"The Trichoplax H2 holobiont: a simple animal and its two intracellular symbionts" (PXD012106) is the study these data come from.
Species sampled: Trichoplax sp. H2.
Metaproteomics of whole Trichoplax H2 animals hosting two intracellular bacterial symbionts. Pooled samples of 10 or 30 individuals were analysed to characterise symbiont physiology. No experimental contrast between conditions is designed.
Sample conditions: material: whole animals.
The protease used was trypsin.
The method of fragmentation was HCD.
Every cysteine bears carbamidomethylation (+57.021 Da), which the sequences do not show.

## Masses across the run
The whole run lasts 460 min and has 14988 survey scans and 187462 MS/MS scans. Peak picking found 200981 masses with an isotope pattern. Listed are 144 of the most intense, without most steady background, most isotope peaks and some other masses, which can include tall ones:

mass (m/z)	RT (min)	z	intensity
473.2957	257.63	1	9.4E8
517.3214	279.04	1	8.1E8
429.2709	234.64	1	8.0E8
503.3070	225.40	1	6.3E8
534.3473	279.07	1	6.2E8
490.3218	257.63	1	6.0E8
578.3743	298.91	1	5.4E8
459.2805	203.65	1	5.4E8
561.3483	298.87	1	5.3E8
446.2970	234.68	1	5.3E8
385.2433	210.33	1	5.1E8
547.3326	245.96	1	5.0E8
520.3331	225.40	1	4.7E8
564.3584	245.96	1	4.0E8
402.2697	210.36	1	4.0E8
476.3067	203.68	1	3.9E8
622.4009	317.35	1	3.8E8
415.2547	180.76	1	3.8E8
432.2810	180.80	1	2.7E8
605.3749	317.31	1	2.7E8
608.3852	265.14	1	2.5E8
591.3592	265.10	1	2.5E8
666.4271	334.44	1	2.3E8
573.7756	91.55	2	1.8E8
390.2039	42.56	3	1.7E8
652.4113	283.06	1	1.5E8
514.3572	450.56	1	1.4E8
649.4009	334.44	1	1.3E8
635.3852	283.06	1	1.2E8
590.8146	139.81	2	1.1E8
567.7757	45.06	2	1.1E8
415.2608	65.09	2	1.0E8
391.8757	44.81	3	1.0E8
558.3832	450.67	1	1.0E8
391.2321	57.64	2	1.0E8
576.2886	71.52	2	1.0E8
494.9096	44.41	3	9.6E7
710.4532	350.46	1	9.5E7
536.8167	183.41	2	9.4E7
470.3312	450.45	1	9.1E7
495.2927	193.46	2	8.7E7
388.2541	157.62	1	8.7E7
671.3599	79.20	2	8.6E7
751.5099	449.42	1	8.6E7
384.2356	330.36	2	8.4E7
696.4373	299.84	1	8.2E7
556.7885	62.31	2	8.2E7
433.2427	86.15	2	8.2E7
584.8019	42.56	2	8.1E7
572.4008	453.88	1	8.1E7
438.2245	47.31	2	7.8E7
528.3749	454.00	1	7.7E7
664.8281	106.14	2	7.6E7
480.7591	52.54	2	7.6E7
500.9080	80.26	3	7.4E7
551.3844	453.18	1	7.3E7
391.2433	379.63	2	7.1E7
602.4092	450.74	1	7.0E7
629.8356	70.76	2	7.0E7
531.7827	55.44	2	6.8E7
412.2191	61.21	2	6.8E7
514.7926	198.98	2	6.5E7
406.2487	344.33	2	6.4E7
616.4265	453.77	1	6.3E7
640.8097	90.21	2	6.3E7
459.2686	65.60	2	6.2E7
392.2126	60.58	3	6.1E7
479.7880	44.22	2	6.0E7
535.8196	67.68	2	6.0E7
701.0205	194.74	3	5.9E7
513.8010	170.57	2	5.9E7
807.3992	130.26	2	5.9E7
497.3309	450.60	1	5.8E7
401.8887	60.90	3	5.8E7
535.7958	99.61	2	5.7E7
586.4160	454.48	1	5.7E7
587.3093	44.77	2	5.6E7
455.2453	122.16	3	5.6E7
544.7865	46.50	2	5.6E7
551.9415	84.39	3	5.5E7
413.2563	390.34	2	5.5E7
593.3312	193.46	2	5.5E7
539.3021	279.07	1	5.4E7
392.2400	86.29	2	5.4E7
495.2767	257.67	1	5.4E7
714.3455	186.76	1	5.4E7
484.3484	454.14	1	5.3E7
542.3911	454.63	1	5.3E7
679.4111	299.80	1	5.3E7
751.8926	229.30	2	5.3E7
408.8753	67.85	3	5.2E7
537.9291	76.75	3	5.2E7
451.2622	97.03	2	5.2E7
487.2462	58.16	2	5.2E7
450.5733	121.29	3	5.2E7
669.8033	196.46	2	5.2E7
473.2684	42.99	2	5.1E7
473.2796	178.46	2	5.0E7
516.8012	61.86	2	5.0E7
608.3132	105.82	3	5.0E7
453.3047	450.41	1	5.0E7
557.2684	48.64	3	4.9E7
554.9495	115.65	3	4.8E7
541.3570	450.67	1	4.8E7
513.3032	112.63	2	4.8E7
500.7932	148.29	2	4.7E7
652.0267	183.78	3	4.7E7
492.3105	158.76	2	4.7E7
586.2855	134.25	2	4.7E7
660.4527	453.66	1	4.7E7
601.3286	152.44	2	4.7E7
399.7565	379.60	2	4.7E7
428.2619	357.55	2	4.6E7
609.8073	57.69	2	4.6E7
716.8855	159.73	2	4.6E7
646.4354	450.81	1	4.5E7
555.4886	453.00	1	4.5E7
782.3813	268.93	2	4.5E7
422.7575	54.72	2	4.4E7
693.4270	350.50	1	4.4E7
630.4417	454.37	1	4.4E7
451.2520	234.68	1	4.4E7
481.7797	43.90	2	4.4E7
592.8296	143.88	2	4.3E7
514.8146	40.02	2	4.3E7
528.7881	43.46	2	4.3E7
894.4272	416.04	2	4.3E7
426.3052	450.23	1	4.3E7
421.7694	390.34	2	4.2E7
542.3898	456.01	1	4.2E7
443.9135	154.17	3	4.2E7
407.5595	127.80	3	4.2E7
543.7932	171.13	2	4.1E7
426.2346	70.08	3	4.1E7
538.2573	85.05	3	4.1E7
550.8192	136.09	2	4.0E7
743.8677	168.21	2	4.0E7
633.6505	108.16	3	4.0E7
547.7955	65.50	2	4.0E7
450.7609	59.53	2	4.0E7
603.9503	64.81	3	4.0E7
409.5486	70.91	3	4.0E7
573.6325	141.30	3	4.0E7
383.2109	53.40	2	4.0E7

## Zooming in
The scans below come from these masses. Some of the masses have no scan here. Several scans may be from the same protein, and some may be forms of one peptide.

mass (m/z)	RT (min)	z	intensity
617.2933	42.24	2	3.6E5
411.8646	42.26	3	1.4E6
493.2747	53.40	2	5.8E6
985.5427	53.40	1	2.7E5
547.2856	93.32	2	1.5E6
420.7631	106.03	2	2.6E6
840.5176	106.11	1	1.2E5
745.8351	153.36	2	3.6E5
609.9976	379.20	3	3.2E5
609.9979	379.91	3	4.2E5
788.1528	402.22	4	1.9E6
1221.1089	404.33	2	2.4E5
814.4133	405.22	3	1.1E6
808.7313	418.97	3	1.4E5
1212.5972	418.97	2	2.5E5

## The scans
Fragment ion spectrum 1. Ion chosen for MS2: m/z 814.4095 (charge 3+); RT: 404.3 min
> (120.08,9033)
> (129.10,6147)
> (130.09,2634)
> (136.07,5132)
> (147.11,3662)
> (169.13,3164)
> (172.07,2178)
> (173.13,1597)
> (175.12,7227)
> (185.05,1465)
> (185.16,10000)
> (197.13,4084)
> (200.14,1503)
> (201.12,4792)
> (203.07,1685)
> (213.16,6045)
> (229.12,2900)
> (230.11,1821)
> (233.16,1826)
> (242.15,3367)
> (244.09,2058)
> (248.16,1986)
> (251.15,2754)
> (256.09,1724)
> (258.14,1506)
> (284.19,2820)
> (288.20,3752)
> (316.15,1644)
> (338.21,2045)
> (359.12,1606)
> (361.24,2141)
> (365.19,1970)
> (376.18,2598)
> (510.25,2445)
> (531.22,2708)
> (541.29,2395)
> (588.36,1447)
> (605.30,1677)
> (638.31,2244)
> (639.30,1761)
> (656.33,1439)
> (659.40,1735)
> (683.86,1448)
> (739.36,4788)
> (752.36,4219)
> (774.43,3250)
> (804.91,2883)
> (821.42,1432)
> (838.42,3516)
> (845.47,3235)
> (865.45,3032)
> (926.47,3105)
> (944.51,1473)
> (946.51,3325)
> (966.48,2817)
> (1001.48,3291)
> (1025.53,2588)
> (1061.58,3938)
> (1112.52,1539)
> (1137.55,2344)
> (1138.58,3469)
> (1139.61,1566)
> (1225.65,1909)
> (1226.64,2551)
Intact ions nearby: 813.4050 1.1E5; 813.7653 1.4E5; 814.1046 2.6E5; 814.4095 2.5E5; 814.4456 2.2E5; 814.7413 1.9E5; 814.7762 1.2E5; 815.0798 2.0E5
Best hit: QLLADDIDSLDLQYVTQSFEK - 90%
Fragment matches: 120.08 F immonium | 129.10 y1-H2O | 130.09 y1-NH3 | 136.07 Y immonium | 147.11 y1 | 242.15 b2 | 258.14 y2-H2O | 316.15 int(IDS) | 338.21 b3-NH3 | 510.25 y4 | 541.29 b5 | 638.31 y5 | 639.30 b6-NH3 | 739.36 y6 | 838.42 y7 | 1001.48 y8 | 1112.52 y9-NH3
Further peaks fit a co-eluting peptide: VLAIDDHIGVGFSGLTADAQVLTK, 3+, precursor 814.11. Ions: 213.16 b2 | 248.16 y2 | 284.19 b3 | 361.24 y3 | 659.40 y6 | 774.43 y7 | 845.47 y8 | 946.51 y9

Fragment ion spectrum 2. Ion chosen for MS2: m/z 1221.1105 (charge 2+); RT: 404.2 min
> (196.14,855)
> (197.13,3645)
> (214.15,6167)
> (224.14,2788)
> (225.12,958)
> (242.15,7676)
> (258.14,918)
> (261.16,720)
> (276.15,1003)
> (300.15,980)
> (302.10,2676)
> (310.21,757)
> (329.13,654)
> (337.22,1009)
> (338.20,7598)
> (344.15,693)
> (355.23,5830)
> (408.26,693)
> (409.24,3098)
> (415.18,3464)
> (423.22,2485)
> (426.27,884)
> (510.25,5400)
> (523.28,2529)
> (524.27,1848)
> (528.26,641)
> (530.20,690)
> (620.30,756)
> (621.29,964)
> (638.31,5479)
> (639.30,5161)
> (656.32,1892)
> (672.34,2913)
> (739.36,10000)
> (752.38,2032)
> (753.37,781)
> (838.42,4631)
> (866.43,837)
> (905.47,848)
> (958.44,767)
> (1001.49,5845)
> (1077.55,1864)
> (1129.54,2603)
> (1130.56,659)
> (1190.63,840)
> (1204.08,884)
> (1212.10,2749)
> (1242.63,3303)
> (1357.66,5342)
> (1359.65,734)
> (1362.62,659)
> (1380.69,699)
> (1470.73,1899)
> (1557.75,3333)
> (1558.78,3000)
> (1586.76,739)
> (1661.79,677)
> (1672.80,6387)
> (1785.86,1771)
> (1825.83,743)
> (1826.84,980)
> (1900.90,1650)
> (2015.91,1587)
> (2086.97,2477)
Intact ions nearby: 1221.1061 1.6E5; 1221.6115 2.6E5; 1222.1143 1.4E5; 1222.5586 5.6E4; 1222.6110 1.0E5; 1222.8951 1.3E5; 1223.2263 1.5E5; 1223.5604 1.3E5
Same neutral mass as scan 1, in a different charge state and at about the same time. The peaks in common include scan 1's b2, y4, y5, y6, y7 and y8.
Best hit: QLLADDIDSLDLQYVTQSFEK - 99%
Fragment matches: 214.15 a2 | 224.14 b2-H2O | 225.12 b2-NH3 | 242.15 b2 | 258.14 y2-H2O | 276.15 y2 | 300.15 int(LAD) | 302.10 int(ADD) | 337.22 b3-H2O | 338.20 b3-NH3 | 344.15 int(DDI) | 355.23 b3 | 408.26 b4-H2O | 409.24 b4-NH3 | 415.18 int(LADD) | 423.22 y3 | 426.27 b4 | 510.25 y4 | 523.28 b5-H2O | 524.27 b5-NH3 | 620.30 y5-H2O | 621.29 y5-NH3 | 638.31 y5 | 639.30 b6-NH3 | 656.32 b6 | 739.36 y6 | 752.38 b7-NH3 | 838.42 y7 | 866.43 b8-H2O | 1001.49 y8 | 1129.54 y9 | 1212.10 p-H2O++ | 1242.63 y10 | 1357.66 y11 | 1470.73 y12 | 1557.75 y13 | 1586.76 b14-NH3 | 1672.80 y14 | 1785.86 y15 | 1900.90 y16 | 2015.91 y17 | 2086.97 y18

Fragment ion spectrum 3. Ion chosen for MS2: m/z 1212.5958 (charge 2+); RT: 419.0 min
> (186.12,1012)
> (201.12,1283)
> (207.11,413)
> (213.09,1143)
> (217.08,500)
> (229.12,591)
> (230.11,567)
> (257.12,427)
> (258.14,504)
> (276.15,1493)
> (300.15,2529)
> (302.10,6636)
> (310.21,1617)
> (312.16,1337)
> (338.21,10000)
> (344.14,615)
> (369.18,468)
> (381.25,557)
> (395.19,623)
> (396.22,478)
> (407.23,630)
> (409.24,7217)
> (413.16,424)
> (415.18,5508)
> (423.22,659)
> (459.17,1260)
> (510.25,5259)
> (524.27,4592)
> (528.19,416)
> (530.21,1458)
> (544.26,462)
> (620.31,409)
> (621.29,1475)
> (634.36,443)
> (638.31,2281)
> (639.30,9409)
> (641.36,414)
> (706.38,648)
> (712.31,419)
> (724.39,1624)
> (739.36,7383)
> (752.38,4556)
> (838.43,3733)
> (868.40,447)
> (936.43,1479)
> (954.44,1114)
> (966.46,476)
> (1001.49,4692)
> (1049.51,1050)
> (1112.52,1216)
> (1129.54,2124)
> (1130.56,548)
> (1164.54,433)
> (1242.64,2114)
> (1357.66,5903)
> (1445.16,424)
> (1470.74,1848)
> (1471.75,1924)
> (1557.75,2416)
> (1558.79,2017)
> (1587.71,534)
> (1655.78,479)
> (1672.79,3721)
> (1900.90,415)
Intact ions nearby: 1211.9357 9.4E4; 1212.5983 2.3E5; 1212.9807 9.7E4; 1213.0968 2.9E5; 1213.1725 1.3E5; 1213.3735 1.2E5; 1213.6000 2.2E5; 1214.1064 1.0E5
Against scan 2, the neutral mass is about 17.03 Da lighter. The peaks in common include that scan's y7, y8, y9, y10, y11, y12, y14 and y16. Shifted by that mass: scan 2's b3 to 338.21, b4 to 409.24, b6 to 639.30.
Best hit: [Gln->pyro-Glu]-QLLADDIDSLDLQYVTQSFEK - 99%
Fragment matches: 201.12 int(SL) | 207.11 b2-H2O | 229.12 int(DI) | 230.11 int(TQ) | 258.14 y2-H2O | 276.15 y2 | 300.15 int(LAD) | 302.10 int(ADD) | 310.21 a3 | 338.21 b3 | 344.14 int(DDI) | 381.25 a4 | 409.24 b4 | 415.18 int(LADD) | 423.22 y3 | 459.17 int(DDID) | 510.25 y4 | 524.27 b5 | 620.31 y5-H2O | 621.29 b6-H2O | 638.31 y5 | 639.30 b6 | 724.39 a7 | 739.36 y6 | 752.38 b7 | 838.43 y7 | 936.43 b9-H2O | 954.44 b9 | 1001.49 y8 | 1049.51 b10-H2O | 1112.52 y9-NH3 | 1129.54 y9 | 1164.54 b11-H2O | 1242.64 y10 | 1357.66 y11 | 1470.74 y12 | 1471.75 y12 iso1 | 1655.78 y14-NH3 | 1672.79 y14 | 1900.90 y16

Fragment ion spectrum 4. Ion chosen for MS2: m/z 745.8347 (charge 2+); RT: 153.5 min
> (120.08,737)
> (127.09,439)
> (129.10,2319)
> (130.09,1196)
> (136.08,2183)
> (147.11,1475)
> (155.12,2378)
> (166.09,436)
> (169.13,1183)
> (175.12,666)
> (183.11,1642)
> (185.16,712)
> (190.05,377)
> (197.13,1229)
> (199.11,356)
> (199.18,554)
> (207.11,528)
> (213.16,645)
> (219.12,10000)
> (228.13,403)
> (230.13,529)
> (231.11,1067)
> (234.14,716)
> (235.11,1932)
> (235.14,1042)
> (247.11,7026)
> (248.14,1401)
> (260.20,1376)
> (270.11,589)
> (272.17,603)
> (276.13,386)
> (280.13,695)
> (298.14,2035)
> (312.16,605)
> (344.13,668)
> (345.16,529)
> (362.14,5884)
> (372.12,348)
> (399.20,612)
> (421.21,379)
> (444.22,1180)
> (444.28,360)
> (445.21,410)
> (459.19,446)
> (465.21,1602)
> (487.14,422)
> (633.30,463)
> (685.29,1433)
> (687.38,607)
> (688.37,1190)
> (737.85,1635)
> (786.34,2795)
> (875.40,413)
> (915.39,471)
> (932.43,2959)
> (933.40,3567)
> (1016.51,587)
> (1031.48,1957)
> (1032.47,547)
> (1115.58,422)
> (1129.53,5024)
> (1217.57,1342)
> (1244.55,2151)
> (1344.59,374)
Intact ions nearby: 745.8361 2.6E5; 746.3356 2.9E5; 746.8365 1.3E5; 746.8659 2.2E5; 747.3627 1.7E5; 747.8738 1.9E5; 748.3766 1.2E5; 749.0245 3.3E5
Best hit: M[Oxidation]VDPVFTGYCASK - 99%
Fragment matches: 120.08 F immonium | 129.10 y1-H2O | 130.09 y1-NH3 | 136.08 Y immonium | 147.11 y1 | 169.13 int(PV-CO) | 183.11 b2-CH4SO | 197.13 int(PV) | 219.12 a2 | 234.14 y2 | 247.11 b2 | 298.14 b3-CH4SO | 312.16 int(VDP) | 344.13 b3-H2O | 362.14 b3 | 459.19 b4 | 465.21 y4 | 685.29 y6 | 786.34 y7 | 915.39 y8-H2O | 933.40 y8 | 1032.47 y9 | 1129.53 y10 | 1244.55 y11

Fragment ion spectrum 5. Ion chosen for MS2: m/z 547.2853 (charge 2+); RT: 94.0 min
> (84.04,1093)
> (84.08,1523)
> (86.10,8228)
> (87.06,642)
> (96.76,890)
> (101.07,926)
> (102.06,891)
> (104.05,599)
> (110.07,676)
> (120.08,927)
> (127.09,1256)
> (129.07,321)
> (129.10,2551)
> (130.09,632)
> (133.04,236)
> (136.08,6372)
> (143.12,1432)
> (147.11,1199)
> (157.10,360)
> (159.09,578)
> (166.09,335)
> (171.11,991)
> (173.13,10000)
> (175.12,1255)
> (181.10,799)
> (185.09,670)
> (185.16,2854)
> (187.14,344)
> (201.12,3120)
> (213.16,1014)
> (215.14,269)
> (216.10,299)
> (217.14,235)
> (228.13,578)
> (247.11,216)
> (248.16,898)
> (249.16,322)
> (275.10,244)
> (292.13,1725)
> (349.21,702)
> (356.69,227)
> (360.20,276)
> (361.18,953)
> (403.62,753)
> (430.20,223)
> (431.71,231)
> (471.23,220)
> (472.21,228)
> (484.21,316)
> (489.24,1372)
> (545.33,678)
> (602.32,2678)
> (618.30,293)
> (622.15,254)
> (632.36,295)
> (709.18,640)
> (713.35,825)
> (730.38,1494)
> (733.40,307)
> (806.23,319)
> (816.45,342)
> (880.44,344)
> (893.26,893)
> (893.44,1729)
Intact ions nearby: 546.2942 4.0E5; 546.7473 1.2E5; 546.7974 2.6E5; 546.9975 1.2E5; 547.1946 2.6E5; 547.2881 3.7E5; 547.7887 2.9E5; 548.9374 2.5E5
Best hit: SLYQIQGER - 99%
Fragment matches: 84.04 E-H2O immonium | 86.10 L/I immonium | 101.07 Q immonium | 102.06 E immonium | 136.08 Y immonium | 173.13 a2 | 175.12 y1 | 201.12 b2 | 292.13 int(YQ) | 356.69 y6-H2O++ | 361.18 y3 | 471.23 y4-H2O | 472.21 y4-NH3 | 489.24 y4 | 602.32 y5 | 713.35 y6-NH3 | 730.38 y6 | 893.44 y7

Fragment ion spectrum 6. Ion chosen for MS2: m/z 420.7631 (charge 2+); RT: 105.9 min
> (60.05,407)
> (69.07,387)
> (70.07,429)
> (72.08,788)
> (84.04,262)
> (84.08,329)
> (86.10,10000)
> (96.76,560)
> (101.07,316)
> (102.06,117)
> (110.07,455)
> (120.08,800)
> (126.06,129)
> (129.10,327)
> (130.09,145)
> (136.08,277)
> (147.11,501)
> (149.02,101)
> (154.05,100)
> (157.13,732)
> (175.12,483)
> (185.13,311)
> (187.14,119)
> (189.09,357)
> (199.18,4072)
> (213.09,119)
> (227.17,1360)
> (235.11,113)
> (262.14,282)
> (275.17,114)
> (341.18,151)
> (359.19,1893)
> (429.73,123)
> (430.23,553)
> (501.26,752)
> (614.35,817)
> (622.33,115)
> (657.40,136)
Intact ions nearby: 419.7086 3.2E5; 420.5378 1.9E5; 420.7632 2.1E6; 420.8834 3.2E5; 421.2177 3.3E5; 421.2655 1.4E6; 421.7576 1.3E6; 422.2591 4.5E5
Best hit: IILAAPDK - 99%
Fragment matches: 70.07 P immonium | 84.08 K-NH3 immonium | 86.10 L/I immonium | 129.10 y1-H2O | 130.09 y1-NH3 | 147.11 y1 | 157.13 int(LA-CO) | 185.13 int(LA) | 199.18 a2 | 213.09 int(PD) | 227.17 b2 | 262.14 y2 | 341.18 y3-H2O | 359.19 y3 | 430.23 y4 | 501.26 y5 | 614.35 y6

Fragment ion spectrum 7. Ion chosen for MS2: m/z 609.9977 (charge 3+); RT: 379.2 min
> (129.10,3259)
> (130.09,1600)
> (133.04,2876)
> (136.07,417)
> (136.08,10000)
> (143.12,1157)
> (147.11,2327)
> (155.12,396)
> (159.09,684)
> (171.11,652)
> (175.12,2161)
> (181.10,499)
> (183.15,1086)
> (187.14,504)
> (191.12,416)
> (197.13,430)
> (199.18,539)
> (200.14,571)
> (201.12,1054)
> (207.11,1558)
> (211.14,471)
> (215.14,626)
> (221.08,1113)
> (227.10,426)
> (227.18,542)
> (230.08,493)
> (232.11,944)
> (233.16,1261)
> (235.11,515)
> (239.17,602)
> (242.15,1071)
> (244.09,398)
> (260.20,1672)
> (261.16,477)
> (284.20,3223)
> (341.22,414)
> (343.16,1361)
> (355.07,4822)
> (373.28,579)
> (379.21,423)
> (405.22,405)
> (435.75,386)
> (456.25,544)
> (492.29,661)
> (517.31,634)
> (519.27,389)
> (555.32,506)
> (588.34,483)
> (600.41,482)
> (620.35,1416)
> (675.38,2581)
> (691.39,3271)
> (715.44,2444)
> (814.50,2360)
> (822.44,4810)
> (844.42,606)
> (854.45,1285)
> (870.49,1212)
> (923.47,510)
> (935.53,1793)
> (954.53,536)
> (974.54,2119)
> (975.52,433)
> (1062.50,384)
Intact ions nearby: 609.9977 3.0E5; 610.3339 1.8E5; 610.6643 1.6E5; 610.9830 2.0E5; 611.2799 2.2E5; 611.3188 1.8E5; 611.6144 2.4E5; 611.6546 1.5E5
Best hit: GIAHIQAYCVDNILIK - 99%
Fragment matches: 129.10 y1-H2O | 130.09 y1-NH3 | 133.04 C(cam) immonium | 136.08 Y immonium | 143.12 a2 | 147.11 y1 | 171.11 b2 | 187.14 y3++ | 199.18 int(IL-CO) | 207.11 int(AY-CO) | 227.18 int(IL) | 230.08 int(DN) | 235.11 int(AY) | 242.15 b3 | 260.20 y2 | 341.22 int(NIL) | 343.16 int(DNI) | 373.28 y3 | 379.21 b4 | 456.25 int(DNIL) | 492.29 b5 | 600.41 y5 | 620.35 b6 | 691.39 b7 | 715.44 y6 | 814.50 y7 | 854.45 b8 | 974.54 y8

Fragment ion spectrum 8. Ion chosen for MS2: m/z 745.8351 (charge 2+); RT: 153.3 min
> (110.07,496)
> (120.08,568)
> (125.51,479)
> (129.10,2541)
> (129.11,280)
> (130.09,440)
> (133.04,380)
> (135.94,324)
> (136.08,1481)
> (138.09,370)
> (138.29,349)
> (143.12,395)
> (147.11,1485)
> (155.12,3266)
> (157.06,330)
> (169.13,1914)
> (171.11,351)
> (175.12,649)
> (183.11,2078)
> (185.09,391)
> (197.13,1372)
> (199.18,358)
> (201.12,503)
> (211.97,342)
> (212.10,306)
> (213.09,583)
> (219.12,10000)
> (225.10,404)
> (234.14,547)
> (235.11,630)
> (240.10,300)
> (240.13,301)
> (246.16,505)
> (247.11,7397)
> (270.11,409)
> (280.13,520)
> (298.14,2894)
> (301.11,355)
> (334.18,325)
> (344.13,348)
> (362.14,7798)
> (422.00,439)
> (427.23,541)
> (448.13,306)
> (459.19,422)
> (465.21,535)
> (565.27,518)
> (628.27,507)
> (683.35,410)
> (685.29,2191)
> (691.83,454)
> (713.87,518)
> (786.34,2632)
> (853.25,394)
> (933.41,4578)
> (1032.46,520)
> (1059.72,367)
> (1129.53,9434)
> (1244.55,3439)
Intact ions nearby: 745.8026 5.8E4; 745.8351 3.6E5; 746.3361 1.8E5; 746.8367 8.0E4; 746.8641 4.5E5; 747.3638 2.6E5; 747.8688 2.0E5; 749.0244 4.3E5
The same precursor as scan 4 and at about the same time. Shared peaks include that scan's y1, y2, y4, y6, y7, y8, y10 and y11.
Best hit: M[Oxidation]VDPVFTGYCASK - 99%
Fragment matches: 120.08 F immonium | 129.10 y1-H2O | 130.09 y1-NH3 | 133.04 C(cam) immonium | 136.08 Y immonium | 147.11 y1 | 169.13 int(PV-CO) | 183.11 b2-CH4SO | 185.09 int(DP-CO) | 197.13 int(PV) | 213.09 int(DP) | 219.12 a2 | 234.14 y2 | 247.11 b2 | 298.14 b3-CH4SO | 344.13 b3-H2O | 362.14 b3 | 459.19 b4 | 465.21 y4 | 565.27 y10++ | 628.27 y5 | 685.29 y6 | 786.34 y7 | 933.41 y8 | 1129.53 y10 | 1244.55 y11

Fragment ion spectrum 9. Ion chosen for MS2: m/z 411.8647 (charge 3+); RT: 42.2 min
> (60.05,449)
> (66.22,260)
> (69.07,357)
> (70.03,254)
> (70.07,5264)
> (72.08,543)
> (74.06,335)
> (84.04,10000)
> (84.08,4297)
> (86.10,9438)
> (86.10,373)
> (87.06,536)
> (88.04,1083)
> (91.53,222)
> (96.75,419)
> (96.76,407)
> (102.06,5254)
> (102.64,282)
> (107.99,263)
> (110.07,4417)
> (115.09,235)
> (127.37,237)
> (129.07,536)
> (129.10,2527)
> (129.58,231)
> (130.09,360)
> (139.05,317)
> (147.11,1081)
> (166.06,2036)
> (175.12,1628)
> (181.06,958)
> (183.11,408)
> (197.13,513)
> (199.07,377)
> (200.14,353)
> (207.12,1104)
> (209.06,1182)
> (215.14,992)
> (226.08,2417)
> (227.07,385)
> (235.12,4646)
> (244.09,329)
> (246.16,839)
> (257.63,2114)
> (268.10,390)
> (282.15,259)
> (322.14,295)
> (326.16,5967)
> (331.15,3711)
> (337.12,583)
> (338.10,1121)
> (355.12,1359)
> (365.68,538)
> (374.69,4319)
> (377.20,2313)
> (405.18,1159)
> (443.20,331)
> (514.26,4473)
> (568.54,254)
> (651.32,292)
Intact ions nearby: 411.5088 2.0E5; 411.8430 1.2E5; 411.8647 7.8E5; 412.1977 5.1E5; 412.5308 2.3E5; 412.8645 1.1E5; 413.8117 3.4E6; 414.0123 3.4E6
Best hit: ENELPHHMAR - 99%
Fragment matches: 70.07 P immonium | 84.04 E-H2O immonium | 86.10 L/I immonium | 87.06 N immonium | 102.06 a1 | 110.07 H immonium | 175.12 y1 | 207.12 int(PH-CO) | 226.08 b2-H2O | 227.07 b2-NH3 | 235.12 int(PH) | 244.09 b2 | 246.16 y2 | 257.63 y4++ | 326.16 y5++ | 355.12 b3-H2O | 374.69 y6++ | 377.20 y3 | 514.26 y4 | 651.32 y5

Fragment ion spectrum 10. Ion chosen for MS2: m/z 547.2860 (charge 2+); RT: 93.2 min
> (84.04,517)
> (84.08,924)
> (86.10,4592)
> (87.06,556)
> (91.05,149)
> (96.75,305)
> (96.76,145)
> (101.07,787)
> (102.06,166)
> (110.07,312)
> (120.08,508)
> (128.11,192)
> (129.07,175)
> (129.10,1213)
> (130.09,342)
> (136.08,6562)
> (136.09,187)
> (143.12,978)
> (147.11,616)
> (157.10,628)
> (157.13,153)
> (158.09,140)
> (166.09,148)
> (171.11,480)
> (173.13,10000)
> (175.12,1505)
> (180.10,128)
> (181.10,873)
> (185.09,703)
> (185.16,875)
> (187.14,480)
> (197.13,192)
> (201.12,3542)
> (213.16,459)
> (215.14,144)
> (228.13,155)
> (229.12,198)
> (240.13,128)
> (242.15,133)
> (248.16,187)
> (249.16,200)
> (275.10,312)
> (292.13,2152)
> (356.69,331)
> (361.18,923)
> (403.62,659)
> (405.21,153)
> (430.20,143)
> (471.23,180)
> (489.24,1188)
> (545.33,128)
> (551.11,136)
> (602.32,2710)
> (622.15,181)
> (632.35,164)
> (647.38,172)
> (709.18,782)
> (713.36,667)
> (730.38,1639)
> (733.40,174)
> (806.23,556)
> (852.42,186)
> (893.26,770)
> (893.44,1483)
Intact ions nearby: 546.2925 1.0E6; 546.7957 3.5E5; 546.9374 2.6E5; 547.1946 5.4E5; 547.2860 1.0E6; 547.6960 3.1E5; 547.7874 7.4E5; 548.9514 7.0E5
The same precursor as scan 5. The peaks in common include scan 5's b2, y1, y3, y4, y5, y6 and y7.
Best hit: SLYQIQGER - 99%
Fragment matches: 84.04 E-H2O immonium | 86.10 L/I immonium | 101.07 Q immonium | 102.06 E immonium | 136.08 Y immonium | 158.09 y1-NH3 | 173.13 a2 | 175.12 y1 | 201.12 b2 | 242.15 int(QI) | 292.13 int(YQ) | 356.69 y6-H2O++ | 361.18 y3 | 405.21 int(LYQ) | 471.23 y4-H2O | 489.24 y4 | 602.32 y5 | 713.36 y6-NH3 | 730.38 y6 | 893.44 y7

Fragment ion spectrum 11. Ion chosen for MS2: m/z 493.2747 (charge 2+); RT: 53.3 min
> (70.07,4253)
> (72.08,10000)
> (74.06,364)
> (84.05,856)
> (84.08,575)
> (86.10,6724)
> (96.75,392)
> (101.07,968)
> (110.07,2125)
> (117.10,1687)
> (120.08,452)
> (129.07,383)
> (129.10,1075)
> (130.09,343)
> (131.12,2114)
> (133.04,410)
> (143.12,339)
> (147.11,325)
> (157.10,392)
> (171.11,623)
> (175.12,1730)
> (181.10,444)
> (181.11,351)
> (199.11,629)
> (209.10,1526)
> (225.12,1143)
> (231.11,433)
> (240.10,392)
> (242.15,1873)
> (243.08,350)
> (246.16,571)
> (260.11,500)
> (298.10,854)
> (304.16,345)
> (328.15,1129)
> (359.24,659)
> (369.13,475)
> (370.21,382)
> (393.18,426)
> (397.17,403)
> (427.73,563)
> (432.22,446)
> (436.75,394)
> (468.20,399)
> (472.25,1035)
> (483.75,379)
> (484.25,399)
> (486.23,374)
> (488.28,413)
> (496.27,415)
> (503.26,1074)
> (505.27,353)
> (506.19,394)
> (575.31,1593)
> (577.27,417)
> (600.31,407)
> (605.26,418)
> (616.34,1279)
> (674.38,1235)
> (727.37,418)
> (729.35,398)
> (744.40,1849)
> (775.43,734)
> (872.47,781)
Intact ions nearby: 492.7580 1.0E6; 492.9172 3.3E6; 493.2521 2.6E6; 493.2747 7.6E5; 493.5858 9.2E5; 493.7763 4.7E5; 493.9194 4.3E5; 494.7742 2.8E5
Best hit: LQQLAQER - 99%
Fragment matches: 84.05 E-H2O immonium | 86.10 L/I immonium | 101.07 Q immonium | 175.12 y1 | 225.12 b2-NH3 | 242.15 b2 | 304.16 y2 | 370.21 b3 | 427.73 y7-H2O++ | 432.22 y3 | 486.23 y4-NH3 | 503.26 y4 | 616.34 y5 | 727.37 y6-NH3 | 744.40 y6

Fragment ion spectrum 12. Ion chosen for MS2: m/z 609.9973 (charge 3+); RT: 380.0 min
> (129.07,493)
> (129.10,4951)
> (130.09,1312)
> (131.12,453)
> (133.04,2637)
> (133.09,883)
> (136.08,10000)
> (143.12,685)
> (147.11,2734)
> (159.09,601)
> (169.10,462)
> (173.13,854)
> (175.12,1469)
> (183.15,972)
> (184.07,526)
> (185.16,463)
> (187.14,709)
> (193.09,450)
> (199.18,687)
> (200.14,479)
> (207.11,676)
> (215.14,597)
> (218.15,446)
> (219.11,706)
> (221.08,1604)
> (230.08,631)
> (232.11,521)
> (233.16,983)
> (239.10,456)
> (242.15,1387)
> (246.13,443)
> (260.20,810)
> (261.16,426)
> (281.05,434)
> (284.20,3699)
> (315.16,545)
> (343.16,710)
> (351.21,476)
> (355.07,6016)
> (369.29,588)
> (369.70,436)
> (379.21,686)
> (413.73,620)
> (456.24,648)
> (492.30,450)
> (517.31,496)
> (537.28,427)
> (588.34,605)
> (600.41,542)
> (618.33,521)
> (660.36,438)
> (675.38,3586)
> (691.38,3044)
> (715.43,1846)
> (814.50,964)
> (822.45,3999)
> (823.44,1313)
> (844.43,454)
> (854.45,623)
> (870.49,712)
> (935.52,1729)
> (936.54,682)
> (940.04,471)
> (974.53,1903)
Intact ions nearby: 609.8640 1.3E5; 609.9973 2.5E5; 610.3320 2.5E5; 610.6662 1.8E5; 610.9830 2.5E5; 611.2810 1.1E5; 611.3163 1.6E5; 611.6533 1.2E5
The same precursor as scan 7. Shared peaks include scan 7's b8, y1, y2, y3++, y5, y6, y7 and y8.
Best hit: GIAHIQAYCVDNILIK - 99%
Fragment matches: 129.10 y1-H2O | 130.09 y1-NH3 | 133.04 C(cam) immonium | 136.08 Y immonium | 143.12 a2 | 147.11 y1 | 187.14 y3++ | 242.15 b3 | 260.20 y2 | 343.16 int(DNI) | 351.21 a4 | 379.21 b4 | 456.24 int(DNIL) | 492.30 b5 | 600.41 y5 | 691.38 b7 | 715.43 y6 | 814.50 y7 | 854.45 b8 | 974.53 y8

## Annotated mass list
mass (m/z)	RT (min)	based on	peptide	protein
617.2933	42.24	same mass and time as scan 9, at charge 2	ENELPHHMAR	UDP-N-acetylglucosamine diphosphorylase (B3RKP9)
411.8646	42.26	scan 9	ENELPHHMAR	UDP-N-acetylglucosamine diphosphorylase (B3RKP9)
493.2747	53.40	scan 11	LQQLAQER	UDP-N-acetylglucosamine diphosphorylase (B3RKP9)
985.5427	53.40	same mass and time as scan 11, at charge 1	LQQLAQER	UDP-N-acetylglucosamine diphosphorylase (B3RKP9)
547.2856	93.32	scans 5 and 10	SLYQIQGER	UDP-N-acetylglucosamine diphosphorylase (B3RKP9)
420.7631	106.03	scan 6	IILAAPDK	UDP-N-acetylglucosamine diphosphorylase (B3RKP9)
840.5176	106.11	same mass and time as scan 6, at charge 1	IILAAPDK	UDP-N-acetylglucosamine diphosphorylase (B3RKP9)
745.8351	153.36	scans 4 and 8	M[Oxidation]VDPVFTGYCASK	UDP-N-acetylglucosamine diphosphorylase (B3RKP9)
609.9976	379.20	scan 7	GIAHIQAYCVDNILIK	UDP-N-acetylglucosamine diphosphorylase (B3RKP9)
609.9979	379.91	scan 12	GIAHIQAYCVDNILIK	UDP-N-acetylglucosamine diphosphorylase (B3RKP9)
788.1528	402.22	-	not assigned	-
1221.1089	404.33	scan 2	QLLADDIDSLDLQYVTQSFEK	UDP-N-acetylglucosamine diphosphorylase (B3RKP9)
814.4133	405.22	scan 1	QLLADDIDSLDLQYVTQSFEK	UDP-N-acetylglucosamine diphosphorylase (B3RKP9)
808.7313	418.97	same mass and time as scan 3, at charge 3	[Gln->pyro-Glu]-QLLADDIDSLDLQYVTQSFEK	UDP-N-acetylglucosamine diphosphorylase (B3RKP9)
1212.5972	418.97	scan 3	[Gln->pyro-Glu]-QLLADDIDSLDLQYVTQSFEK	UDP-N-acetylglucosamine diphosphorylase (B3RKP9)

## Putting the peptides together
- Scans 1, 2, 3, 4, 5, 6, 7, 8, 9, 10, 11 and 12: 7 peptides of UDP-N-acetylglucosamine diphosphorylase (TRIADDRAFT_20208, B3RKP9, Trichoplax adhaerens). These scans cover residues 34-54, 135-143, 147-154, 209-216, 244-272 and 347-356 of its 461 residues.